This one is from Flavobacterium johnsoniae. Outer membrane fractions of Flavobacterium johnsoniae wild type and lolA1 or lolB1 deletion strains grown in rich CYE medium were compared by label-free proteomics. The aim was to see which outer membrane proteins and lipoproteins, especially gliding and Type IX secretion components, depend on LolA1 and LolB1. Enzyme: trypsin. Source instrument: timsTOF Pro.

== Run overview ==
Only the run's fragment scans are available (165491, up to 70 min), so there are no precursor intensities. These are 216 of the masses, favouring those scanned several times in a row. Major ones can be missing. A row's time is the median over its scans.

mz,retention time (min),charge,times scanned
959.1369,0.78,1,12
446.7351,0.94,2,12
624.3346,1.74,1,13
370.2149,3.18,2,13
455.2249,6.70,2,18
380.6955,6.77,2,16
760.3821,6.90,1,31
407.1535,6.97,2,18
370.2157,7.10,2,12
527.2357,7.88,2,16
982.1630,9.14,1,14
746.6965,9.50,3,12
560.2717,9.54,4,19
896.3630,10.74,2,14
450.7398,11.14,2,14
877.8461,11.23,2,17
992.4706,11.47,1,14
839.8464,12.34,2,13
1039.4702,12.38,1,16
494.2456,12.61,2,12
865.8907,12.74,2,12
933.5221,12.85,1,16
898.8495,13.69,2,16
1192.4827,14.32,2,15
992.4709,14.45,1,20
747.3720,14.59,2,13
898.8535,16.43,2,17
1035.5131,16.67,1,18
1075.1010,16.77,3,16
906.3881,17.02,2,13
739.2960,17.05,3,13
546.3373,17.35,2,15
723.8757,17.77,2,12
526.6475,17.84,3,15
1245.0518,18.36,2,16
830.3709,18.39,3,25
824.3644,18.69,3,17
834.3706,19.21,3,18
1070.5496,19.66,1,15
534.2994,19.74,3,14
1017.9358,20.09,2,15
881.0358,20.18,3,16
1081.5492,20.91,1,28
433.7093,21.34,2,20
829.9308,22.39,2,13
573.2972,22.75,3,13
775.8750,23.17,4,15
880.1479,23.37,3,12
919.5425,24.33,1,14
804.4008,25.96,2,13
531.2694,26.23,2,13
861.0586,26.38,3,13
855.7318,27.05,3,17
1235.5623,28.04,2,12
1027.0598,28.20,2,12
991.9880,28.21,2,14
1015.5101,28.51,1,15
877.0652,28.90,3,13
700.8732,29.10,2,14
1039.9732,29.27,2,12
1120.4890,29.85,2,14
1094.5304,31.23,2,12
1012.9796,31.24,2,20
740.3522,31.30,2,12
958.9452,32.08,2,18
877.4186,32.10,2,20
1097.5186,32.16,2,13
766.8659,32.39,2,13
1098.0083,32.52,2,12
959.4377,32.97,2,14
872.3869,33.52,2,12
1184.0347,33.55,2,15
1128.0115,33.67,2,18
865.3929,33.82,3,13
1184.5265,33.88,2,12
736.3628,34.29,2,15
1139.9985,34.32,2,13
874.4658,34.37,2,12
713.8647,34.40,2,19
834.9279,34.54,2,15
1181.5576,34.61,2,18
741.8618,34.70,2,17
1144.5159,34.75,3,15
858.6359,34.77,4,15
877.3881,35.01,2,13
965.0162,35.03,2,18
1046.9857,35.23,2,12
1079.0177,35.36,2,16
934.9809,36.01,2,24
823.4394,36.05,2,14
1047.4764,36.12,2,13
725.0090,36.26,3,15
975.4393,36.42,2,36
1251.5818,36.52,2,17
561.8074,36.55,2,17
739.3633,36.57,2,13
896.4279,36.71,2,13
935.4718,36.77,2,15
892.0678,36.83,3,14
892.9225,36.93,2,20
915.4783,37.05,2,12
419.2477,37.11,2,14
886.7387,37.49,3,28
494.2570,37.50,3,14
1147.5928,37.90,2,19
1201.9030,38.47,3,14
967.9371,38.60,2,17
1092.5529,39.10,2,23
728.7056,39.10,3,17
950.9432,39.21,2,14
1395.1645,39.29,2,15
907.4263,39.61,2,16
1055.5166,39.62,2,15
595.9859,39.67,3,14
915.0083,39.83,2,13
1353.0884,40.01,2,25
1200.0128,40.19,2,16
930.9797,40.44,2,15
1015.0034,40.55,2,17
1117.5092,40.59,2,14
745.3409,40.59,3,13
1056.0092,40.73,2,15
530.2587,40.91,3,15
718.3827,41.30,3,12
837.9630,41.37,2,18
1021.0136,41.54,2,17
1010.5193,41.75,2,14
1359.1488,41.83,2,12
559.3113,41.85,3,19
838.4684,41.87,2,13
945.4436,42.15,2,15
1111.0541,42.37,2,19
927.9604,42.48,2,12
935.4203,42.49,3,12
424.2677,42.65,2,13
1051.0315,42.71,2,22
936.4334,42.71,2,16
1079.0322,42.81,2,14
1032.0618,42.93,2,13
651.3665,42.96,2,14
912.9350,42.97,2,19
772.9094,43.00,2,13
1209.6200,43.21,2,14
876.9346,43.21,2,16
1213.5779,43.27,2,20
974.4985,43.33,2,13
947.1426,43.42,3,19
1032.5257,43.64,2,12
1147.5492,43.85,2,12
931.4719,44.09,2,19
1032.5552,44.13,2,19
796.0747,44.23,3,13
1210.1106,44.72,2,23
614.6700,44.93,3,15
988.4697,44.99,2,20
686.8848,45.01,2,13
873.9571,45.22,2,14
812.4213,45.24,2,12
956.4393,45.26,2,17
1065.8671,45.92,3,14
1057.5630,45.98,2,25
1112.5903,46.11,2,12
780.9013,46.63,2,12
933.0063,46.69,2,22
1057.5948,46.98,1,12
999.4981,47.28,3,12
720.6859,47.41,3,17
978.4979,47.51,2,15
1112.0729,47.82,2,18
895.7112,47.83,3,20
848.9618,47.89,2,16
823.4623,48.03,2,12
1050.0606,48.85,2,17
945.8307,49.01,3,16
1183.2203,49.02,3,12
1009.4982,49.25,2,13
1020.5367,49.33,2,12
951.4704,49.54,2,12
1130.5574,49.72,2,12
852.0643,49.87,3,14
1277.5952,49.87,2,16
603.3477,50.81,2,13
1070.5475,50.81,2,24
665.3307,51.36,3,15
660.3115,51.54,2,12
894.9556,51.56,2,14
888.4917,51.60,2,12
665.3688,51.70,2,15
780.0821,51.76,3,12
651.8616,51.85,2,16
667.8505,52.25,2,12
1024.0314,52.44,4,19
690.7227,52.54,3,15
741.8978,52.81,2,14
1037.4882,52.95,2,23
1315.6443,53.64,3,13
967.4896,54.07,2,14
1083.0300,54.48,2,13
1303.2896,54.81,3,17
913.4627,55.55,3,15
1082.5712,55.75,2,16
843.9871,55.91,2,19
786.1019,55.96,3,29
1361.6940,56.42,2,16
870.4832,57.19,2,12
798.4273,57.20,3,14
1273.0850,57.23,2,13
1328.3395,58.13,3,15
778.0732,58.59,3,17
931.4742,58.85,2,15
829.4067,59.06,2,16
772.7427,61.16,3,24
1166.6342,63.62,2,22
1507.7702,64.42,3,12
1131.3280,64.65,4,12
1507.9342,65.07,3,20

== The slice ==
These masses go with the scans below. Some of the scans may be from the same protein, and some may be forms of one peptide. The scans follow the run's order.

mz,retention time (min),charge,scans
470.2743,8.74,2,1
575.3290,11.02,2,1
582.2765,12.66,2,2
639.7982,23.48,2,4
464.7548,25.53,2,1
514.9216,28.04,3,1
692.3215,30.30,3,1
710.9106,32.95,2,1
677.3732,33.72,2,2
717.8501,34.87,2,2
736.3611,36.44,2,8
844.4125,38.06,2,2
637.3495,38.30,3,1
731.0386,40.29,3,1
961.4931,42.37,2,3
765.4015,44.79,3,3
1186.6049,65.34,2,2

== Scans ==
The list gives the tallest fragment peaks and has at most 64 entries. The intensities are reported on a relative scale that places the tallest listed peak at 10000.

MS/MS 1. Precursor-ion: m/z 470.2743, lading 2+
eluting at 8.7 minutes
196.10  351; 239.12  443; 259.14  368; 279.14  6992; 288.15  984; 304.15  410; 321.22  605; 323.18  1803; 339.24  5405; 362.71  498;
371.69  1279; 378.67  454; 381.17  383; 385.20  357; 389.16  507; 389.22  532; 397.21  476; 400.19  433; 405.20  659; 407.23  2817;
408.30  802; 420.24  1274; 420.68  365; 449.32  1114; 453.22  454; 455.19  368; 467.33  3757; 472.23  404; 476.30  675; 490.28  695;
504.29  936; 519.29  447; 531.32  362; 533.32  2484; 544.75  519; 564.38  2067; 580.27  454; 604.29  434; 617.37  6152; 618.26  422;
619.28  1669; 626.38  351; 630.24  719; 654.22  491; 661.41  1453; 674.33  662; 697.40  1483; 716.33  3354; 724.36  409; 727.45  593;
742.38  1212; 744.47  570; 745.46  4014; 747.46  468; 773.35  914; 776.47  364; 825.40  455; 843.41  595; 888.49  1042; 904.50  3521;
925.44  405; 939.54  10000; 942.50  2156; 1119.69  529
Peak identities:
279.14	y2
407.23	y3
617.37	y5
745.46	y6
323.18	b3
420.24	b4
533.32	b5
661.41	b6
389.22	y3-H2O
939.54	parent
339.24	internal KPI
467.33	internal KPIK
476.30	internal HKPI
Candidate: GHKPIKPY (95%)

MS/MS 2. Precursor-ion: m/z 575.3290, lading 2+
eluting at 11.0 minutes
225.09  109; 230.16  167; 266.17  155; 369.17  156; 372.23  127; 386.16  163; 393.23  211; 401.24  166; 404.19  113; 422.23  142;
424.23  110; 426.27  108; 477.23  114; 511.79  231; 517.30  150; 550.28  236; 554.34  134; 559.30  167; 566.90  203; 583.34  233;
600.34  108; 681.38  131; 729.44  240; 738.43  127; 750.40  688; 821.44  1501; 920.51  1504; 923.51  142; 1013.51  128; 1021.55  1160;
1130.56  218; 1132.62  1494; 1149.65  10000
Peak identities:
422.23	y4
550.28	y5
750.40	y7
821.44	y8
920.51	y9
1021.55	y10
583.34	b6-NH3
1149.65	parent
Candidate: KTVASLQTSSK (99%)

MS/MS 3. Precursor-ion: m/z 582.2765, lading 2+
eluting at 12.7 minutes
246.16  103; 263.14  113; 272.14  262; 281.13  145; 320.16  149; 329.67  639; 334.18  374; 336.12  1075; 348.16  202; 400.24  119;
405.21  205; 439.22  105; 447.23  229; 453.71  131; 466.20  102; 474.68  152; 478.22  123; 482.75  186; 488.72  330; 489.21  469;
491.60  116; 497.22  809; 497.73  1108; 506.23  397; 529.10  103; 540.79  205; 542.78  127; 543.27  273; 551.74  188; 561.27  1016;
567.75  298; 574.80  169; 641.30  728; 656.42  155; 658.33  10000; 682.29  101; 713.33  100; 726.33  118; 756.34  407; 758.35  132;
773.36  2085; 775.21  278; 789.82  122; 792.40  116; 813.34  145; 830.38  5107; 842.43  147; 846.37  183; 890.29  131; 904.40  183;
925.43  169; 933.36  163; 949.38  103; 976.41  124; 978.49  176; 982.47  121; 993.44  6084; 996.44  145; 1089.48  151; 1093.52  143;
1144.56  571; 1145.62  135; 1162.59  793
Peak identities:
246.16	y2
447.23	y4
561.27	y5
658.33	y6
329.67	y6^2
773.36	y7
830.38	y8
993.44	y9
497.22	y9^2
334.18	b3
506.23	b5
543.27	y5-H2O
272.14	y5-H2O^2
641.30	y6-NH3
756.34	y7-NH3
813.34	y8-NH3
976.41	y9-NH3
263.14	internal VY
320.16	internal VYG
336.12	internal YGD
Candidate: AVYGDPNSNAR (99%)

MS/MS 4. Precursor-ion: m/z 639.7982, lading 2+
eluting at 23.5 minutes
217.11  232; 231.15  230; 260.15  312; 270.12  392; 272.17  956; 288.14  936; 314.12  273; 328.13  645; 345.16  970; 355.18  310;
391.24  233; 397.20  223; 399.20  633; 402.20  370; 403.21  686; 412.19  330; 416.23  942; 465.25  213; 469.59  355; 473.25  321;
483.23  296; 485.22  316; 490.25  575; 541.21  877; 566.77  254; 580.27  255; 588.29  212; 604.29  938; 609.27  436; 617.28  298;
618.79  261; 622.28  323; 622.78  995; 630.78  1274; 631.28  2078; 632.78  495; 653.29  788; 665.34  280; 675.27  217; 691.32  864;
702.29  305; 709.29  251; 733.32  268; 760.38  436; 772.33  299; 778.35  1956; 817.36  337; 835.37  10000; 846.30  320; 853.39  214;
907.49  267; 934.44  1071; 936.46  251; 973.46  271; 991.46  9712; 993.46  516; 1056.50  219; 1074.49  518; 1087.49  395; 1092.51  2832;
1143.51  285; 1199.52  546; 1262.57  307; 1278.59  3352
Peak identities:
272.17	y2
403.21	y3
490.25	y4
604.29	y5
691.32	y6
778.35	y7
835.37	y8
934.44	y9
991.46	y10
1092.51	y11
288.14	b2
345.16	b3
817.36	y8-H2O
973.46	y10-H2O
1074.49	y11-H2O
270.12	b2-H2O
772.33	b8-NH3
630.78	parent-H2O^2
631.28	parent-NH3^2
1278.59	parent
Candidate: WTGVGSSNSMPR (99%)

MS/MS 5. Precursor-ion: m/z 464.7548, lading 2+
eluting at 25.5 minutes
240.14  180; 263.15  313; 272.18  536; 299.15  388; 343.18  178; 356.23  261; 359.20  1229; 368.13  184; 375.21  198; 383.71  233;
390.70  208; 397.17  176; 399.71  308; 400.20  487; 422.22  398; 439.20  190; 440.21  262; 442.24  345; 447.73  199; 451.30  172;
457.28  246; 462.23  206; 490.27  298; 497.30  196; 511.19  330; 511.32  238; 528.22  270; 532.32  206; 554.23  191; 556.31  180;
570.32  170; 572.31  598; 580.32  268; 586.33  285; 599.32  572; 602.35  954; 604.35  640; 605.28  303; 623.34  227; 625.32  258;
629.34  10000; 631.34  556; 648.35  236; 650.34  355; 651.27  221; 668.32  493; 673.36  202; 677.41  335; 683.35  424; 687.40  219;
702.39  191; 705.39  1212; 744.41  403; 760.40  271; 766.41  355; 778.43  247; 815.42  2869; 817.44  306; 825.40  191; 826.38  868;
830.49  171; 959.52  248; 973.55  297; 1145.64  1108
Peak identities:
359.20	y3
572.31	y5
629.34	y6
815.42	y7
399.71	y7-NH3^2
272.18	a2
Candidate: LWGNVPSR (95%)

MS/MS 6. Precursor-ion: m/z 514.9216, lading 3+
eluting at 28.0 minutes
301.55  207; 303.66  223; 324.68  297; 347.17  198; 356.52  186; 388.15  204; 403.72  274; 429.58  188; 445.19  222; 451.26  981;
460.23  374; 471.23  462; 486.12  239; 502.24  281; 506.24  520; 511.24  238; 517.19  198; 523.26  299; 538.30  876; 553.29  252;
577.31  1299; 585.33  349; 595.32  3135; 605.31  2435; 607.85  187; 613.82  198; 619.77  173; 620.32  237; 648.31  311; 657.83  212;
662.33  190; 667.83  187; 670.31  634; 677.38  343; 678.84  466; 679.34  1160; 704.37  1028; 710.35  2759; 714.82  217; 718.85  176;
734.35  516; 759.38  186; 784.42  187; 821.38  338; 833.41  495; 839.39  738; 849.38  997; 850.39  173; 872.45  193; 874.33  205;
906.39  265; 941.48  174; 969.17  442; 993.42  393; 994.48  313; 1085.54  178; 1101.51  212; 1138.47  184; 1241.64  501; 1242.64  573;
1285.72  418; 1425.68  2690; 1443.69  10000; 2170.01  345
Peak identities:
451.26	y3
538.30	y4
595.32	y5
710.35	y6
839.39	y7
1085.54	y9
1241.64	y10
678.84	y11^2
1443.69	y12
605.31	b5
704.37	b6
833.41	b7
577.31	y5-H2O
821.38	y7-H2O
670.31	y11-NH3^2
1425.68	y12-H2O
619.77	b11-NH3^2
506.24	internal SDRF
1242.64	y10 13C
Candidate: VSDRFVEDGSYLR (99%)

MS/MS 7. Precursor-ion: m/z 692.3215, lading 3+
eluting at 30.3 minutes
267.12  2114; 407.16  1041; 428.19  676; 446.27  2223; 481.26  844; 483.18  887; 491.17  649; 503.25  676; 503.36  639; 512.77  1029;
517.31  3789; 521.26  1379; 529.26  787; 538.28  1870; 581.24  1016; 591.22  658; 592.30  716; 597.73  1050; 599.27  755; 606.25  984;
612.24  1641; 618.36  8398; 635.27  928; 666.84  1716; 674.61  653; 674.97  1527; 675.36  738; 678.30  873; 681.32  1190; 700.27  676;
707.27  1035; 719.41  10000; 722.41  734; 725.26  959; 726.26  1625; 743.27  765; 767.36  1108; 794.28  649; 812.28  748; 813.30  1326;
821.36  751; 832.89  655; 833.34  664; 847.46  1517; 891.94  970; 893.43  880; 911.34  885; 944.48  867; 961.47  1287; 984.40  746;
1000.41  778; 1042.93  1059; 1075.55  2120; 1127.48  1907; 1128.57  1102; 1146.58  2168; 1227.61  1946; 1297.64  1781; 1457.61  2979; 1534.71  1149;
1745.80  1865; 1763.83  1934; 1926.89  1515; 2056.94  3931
Peak identities:
446.27	y4
517.31	y5
618.36	y6
719.41	y7
847.46	y8
481.26	y9^2
1075.55	y10
538.28	y10^2
1146.58	y11
666.84	y13^2
612.24	b5
743.27	b6
1000.41	b9
1457.61	b13
944.48	y9-NH3
1128.57	y11-H2O
767.36	y15-NH3^2
1763.83	y17-NH3
1926.89	y18-NH3
725.26	b6-H2O
267.12	a2
428.19	internal ANNQ
Candidate: MYTESMSVANNQTTATLGR (99%)

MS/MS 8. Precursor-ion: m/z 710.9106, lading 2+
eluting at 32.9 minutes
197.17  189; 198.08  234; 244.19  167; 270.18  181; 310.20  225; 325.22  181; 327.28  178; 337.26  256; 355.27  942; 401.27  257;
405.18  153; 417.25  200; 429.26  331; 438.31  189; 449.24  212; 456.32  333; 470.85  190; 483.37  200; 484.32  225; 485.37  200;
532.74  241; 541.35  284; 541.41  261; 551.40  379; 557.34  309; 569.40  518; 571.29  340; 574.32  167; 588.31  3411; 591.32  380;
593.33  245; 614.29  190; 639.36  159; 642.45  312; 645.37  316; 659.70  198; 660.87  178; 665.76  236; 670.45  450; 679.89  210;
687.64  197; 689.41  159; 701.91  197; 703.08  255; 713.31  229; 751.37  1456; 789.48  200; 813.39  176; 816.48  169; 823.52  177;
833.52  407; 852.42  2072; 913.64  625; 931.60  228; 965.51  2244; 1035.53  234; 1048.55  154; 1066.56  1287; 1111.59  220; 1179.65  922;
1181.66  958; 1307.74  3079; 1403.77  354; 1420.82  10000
Peak identities:
588.31	y6
751.37	y7
852.42	y8
965.51	y9
1066.56	y10
1179.65	y11
1307.74	y12
355.27	b3
456.32	b4
569.40	b5
670.45	b6
833.52	b7
417.25	b7^2
571.29	y6-NH3
1048.55	y10-H2O
645.37	y12-H2O^2
337.26	b3-H2O
438.31	b4-H2O
551.40	b5-H2O
816.48	b7-NH3
327.28	a3
701.91	parent-H2O^2
1420.82	parent
Candidate: IKLTLTYPASTGR (99%)

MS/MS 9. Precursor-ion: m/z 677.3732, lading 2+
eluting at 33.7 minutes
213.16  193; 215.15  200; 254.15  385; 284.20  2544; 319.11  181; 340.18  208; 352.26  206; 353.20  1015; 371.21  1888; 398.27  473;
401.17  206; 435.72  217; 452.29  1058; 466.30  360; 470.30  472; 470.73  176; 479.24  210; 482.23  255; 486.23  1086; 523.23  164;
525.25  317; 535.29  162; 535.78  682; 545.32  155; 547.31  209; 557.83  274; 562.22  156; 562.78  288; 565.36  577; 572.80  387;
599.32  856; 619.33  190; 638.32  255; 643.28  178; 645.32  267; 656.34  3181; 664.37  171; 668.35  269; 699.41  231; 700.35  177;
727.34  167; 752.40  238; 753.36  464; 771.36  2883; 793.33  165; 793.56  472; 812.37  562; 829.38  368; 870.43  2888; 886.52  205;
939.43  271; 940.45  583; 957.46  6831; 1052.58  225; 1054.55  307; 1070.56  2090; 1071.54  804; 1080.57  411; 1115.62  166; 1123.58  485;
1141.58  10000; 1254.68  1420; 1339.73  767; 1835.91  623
Peak identities:
371.21	y3
486.23	y4
599.32	y5
656.34	y6
771.36	y7
870.43	y8
435.72	y8^2
957.46	y9
479.24	y9^2
535.78	y10^2
1141.58	y11
1254.68	y12
213.16	b2
284.20	b3
1070.56	b11
638.32	y6-H2O
753.36	y7-H2O
940.45	y9-NH3
1123.58	y11-H2O
562.78	y11-NH3^2
619.33	y12-NH3^2
466.30	b5-H2O
565.36	b6-H2O
1052.58	b11-H2O
Candidate: VIALSVDGLDSHK (99%)

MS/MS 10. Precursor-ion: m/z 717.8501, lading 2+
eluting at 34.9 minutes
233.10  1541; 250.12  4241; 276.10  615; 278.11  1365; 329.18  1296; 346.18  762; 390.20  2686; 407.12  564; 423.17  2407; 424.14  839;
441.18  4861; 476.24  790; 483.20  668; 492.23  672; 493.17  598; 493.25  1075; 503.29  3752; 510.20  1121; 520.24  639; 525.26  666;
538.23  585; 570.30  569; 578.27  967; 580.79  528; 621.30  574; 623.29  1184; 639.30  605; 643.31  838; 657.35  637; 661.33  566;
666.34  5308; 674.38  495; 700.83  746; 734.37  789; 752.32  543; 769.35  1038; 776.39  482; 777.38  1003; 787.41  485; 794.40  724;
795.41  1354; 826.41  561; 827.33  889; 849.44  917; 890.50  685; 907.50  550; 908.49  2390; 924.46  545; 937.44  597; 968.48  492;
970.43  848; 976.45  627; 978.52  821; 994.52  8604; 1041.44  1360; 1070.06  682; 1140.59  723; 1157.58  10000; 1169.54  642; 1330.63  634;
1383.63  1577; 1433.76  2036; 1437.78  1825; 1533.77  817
Peak identities:
390.20	y3
503.29	y4
666.34	y5
794.40	y6
907.50	y7
994.52	y8
1157.58	y9
278.11	b2
441.18	b3
769.35	b6
776.39	y6-H2O
777.38	y6-NH3
570.30	y9-H2O^2
423.17	b3-H2O
424.14	b3-NH3
510.20	b4-H2O
623.29	b5-H2O
752.32	b6-NH3
250.12	a2
329.18	internal SLQ
520.24	internal YLEN
Candidate: NYYSLQYLENK (99%)

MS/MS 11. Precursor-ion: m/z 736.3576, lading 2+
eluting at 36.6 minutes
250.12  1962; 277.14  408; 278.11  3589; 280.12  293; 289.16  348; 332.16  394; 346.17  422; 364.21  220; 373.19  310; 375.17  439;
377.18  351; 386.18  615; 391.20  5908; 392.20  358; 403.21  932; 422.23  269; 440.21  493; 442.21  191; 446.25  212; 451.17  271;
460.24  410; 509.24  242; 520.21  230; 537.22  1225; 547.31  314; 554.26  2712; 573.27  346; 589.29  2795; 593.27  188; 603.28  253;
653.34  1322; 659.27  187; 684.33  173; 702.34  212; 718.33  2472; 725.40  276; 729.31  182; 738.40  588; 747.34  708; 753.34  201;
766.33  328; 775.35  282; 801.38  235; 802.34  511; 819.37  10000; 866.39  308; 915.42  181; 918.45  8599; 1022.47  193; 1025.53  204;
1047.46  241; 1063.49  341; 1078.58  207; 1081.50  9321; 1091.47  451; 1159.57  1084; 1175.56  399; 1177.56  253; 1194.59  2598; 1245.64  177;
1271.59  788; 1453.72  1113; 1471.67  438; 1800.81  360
Peak identities:
289.16	y2
403.21	y3
589.29	y4
718.33	y5
819.37	y6
918.45	y7
1081.50	y8
1194.59	y9
278.11	b2
391.20	b3
554.26	b4
653.34	b5
386.18	y3-NH3
801.38	y6-H2O
802.34	y6-NH3
1063.49	y8-H2O
1177.56	y9-NH3
373.19	b3-H2O
866.39	b7-NH3
250.12	a2
Candidate: NYLYVTEWNNR (99%)

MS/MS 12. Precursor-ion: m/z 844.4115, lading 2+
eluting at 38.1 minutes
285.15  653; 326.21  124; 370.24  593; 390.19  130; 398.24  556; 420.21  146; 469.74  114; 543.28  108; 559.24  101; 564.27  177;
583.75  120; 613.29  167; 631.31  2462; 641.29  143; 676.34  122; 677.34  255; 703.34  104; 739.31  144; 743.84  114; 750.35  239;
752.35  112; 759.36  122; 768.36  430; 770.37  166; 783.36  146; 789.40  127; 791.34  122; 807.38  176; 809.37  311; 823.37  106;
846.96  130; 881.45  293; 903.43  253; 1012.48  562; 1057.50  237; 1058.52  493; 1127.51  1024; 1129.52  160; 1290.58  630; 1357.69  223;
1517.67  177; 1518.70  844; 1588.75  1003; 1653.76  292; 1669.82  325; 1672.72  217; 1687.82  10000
Peak identities:
420.21	y4
631.31	y6
768.36	y7
881.45	y8
1012.48	y9
1127.51	y10
564.27	y10^2
1290.58	y11
759.36	y13^2
1588.75	y14
285.15	b3
398.24	b4
676.34	b6
807.38	b7
1057.50	b9
613.29	y6-H2O
750.35	y7-H2O
903.43	b8-NH3
1687.82	parent
Candidate: VANLYDMLHPNASDK (99%)

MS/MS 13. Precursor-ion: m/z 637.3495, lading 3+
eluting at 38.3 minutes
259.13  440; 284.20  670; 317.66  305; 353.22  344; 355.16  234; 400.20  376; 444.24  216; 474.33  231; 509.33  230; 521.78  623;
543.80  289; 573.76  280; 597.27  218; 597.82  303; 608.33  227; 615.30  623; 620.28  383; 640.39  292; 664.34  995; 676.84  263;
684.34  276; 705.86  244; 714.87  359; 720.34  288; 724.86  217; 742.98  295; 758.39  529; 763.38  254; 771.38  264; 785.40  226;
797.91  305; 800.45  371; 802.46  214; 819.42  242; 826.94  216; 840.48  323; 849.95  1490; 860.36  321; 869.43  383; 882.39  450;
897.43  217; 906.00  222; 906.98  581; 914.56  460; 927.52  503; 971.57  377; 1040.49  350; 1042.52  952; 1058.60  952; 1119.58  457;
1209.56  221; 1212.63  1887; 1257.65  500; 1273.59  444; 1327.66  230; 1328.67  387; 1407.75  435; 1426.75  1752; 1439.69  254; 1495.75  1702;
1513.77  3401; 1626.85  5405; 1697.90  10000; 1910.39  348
Against scan 9, this peptide measures about 556.29 Da heavier. The peaks in common include that scan's b3. Moved by the same mass: that scan's y3 to 927.52 (y7 here), y4 to 1042.52 (y8 here), y6 to 1212.63 (y10 here), y7 to 1327.66 (y11 here), y8 to 1426.75 (y12 here).
Peak identities:
840.48	y6
927.52	y7
1042.52	y8
521.78	y8^2
1212.63	y10
1327.66	y11
664.34	y11^2
1426.75	y12
1513.77	y13
1626.85	y14
1697.90	y15
906.00	y16^2
284.20	b3
597.82	y10-H2O^2
1495.75	y13-H2O
Candidate: VIALSVDGLDSHKEWIK (99%)

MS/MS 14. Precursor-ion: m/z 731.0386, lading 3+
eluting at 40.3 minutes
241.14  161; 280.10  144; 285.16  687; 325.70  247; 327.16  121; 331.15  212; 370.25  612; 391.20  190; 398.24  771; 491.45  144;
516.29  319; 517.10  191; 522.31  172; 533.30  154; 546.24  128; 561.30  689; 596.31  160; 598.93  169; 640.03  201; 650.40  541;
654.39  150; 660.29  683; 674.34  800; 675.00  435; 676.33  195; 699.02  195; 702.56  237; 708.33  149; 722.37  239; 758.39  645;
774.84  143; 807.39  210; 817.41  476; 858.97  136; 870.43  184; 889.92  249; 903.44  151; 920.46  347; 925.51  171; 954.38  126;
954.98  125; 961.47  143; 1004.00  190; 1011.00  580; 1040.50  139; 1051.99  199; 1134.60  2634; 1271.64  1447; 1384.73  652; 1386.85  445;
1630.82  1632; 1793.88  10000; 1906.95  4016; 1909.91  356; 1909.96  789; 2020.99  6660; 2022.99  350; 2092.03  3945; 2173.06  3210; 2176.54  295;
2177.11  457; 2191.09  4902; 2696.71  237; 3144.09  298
Compared with scan 12, this peptide measures about 503.29 Da heavier. The peaks in common include that scan's b3, b4 and b6. Shifted by that mass: scan 12's y6 to 1134.60 (y10 here), y7 to 1271.64 (y11 here), y8 to 1384.73 (y12 here), y10 to 1630.82 (y14 here), y11 to 1793.88 (y15 here).
Peak identities:
522.31	y4
650.40	y5
325.70	y5^2
1134.60	y10
1271.64	y11
1384.73	y12
758.39	y13^2
1630.82	y14
1793.88	y15
1906.95	y16
2020.99	y17
1011.00	y17^2
674.34	y17^3
2092.03	y18
285.16	b3
398.24	b4
561.30	b5
676.33	b6
920.46	b8
807.39	y14-NH3^2
903.44	b8-NH3
1040.50	b9-NH3
2191.09	parent
Candidate: VANLYDMLHPNASDKFTVR (99%)

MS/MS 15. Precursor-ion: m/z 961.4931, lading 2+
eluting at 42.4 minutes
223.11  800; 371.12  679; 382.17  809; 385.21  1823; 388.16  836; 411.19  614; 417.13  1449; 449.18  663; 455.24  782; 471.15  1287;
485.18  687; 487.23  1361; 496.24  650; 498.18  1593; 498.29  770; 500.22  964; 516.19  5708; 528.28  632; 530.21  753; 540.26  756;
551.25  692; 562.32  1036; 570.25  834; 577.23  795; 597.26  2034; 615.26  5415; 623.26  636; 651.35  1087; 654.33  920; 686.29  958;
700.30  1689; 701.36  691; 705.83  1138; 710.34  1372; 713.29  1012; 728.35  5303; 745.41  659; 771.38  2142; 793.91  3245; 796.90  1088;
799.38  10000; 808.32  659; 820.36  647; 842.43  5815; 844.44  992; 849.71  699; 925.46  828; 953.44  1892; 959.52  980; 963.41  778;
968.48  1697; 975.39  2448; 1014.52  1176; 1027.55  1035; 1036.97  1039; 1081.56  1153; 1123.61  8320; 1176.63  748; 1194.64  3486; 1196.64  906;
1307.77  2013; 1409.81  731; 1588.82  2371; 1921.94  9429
Peak identities:
842.43	y8
1123.61	y11
1194.64	y12
417.13	b4
516.19	b5
615.26	b6
728.35	b7
799.38	b8
1176.63	y12-H2O
498.18	b5-H2O
597.26	b6-H2O
710.34	b7-H2O
Candidate: DGEDVVIAPAIPDSDIPAK (90%)

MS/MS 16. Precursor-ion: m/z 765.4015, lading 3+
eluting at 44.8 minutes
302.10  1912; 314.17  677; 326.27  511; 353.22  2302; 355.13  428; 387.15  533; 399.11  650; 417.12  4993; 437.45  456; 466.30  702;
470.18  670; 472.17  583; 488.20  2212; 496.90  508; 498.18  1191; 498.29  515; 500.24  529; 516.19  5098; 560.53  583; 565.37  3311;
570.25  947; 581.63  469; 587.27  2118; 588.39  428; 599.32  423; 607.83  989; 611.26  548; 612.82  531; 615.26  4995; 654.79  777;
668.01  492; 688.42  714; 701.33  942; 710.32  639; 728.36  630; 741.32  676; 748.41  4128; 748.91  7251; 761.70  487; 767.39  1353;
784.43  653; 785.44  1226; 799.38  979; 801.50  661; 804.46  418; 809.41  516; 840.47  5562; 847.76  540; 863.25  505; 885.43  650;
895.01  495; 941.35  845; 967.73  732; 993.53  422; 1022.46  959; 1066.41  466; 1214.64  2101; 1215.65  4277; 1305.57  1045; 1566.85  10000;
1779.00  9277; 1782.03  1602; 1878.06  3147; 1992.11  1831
Relative to scan 15, the neutral mass is about 372.21 Da heavier. Shared peaks include scan 15's b4, b5, b6 and b8. Shifted by that mass: that scan's y8 to 1214.64 (y11 here), y12 to 1566.85 (y15 here).
Peak identities:
1214.64	y11
607.83	y11^2
748.41	y14^2
1566.85	y15
840.47	y16^2
1779.00	y17
1878.06	y18
302.10	b3
417.12	b4
516.19	b5
615.26	b6
799.38	b8
399.11	b4-H2O
498.18	b5-H2O
488.20	a5
587.27	a6
314.17	internal DVV
748.91	y14^2 13C
Candidate: DGEDVVIAPAIPDSDIPAKFPK (90%)

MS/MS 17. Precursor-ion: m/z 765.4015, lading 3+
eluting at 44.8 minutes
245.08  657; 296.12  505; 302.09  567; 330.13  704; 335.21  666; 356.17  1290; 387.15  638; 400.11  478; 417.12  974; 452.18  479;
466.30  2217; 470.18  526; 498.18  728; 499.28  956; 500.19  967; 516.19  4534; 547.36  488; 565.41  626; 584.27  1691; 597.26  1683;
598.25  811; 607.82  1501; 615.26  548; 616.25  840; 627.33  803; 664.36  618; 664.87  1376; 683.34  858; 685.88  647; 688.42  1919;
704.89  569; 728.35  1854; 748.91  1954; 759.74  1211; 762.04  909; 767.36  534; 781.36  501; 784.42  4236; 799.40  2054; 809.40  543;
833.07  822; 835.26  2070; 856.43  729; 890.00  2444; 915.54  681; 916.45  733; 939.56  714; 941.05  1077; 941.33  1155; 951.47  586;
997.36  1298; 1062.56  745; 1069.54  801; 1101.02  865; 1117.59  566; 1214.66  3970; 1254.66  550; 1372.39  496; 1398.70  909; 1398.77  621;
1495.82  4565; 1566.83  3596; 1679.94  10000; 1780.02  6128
The same precursor as scan 16 and at about the same time. The peaks in common include that scan's b4, b5, b6, b8, y11, y11^2 and y15.
Peak identities:
915.54	y8
1117.59	y10
1214.66	y11
607.82	y11^2
664.36	y12^2
1398.77	y13
1495.82	y14
1566.83	y15
1679.94	y16
890.00	y17^2
939.56	y18^2
417.12	b4
516.19	b5
615.26	b6
728.35	b7
799.40	b8
498.18	b5-H2O
597.26	b6-H2O
781.36	b8-H2O
1062.56	b11-H2O
759.74	parent-NH3^3
245.08	internal ED
Candidate: DGEDVVIAPAIPDSDIPAKFPK (90%)

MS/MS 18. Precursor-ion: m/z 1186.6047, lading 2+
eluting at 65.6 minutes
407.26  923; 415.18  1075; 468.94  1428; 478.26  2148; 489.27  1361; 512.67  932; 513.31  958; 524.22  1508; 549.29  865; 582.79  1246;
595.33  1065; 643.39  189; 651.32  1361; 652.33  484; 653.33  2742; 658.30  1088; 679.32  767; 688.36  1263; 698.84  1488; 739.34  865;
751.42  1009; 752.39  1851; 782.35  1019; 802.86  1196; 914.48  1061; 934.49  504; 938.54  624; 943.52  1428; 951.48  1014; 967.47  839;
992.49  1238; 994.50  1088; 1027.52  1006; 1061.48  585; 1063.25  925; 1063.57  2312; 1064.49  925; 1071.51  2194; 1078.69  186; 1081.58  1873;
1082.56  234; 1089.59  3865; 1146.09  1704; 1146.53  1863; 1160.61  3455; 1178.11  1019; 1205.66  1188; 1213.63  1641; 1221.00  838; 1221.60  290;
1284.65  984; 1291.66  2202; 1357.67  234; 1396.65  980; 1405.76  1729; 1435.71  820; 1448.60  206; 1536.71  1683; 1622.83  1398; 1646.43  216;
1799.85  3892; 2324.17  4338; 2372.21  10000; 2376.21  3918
Peak identities:
407.26	y3
1089.59	y9
1160.61	y10
1291.66	y11
653.33	b6
752.39	b7
1622.83	b15
1178.11	parent-NH3^2
2372.21	parent
Candidate: TGAYIFVESIMAPELVDEFLK (90%)

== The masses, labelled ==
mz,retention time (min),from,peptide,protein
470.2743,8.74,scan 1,GHKPIKPY,Peroxidase (A5F9U9)
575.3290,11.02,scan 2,KTVASLQTSSK,DUF4295 domain-containing protein (A0A1M5JJE6)
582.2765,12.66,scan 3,AVYGDPNSNAR,"TonB-linked outer membrane protein, SusC/RagA family (A0A1M5W982)"
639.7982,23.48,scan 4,WTGVGSSNSMPR,"TonB-linked outer membrane protein, SusC/RagA family (A0A1M5W982)"
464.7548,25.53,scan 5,LWGNVPSR,Lipoprotein (A0A1M5P1G2)
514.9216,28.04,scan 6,VSDRFVEDGSYLR,"TonB-linked outer membrane protein, SusC/RagA family (A0A1M5W982)"
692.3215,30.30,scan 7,MYTESMSVANNQTTATLGR,"TonB-linked outer membrane protein, SusC/RagA family (A0A1M5W982)"
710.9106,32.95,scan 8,IKLTLTYPASTGR,Peroxidase (A5F9U9)
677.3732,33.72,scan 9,VIALSVDGLDSHK,Peroxidase (A5F9U9)
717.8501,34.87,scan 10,NYYSLQYLENK,Lipoprotein (A0A1M5P1G2)
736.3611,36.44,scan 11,NYLYVTEWNNR,Lipoprotein (A0A1M5P1G2)
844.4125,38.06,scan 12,VANLYDMLHPNASDK,Peroxidase (A5F9U9)
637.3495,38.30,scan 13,VIALSVDGLDSHKEWIK,Peroxidase (A5F9U9)
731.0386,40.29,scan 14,VANLYDMLHPNASDKFTVR,Peroxidase (A5F9U9)
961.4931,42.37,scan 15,DGEDVVIAPAIPDSDIPAK,Peroxidase (A5F9U9)
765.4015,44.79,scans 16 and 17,DGEDVVIAPAIPDSDIPAKFPK,Peroxidase (A5F9U9)
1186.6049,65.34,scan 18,TGAYIFVESIMAPELVDEFLK,DUF4295 domain-containing protein (A0A1M5JJE6)

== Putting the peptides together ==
- Scans 1, 8, 9, 12, 13, 14, 15, 16 and 17: 8 peptides of Peroxidase (Fjoh_5017, A5F9U9). These scans cover residues 67-83, 105-123, 134-146 and 174-203 of its 212 residues.
- Scans 2 and 18: 2 peptides of DUF4295 domain-containing protein (SAMN05444388_102562, A0A1M5JJE6). These scans cover residues 4-14 and 28-48 of its 50 residues.
- Scans 3, 4, 6 and 7: 4 peptides of TonB-linked outer membrane protein, SusC/RagA family (SAMN05444388_1266, A0A1M5W982). These scans cover residues 901-955 of its 1023 residues.
- Scans 5, 10 and 11: 3 peptides of Lipoprotein (SAMN05444388_105202, A0A1M5P1G2). These scans cover residues 69-90 and 137-144 of its 144 residues.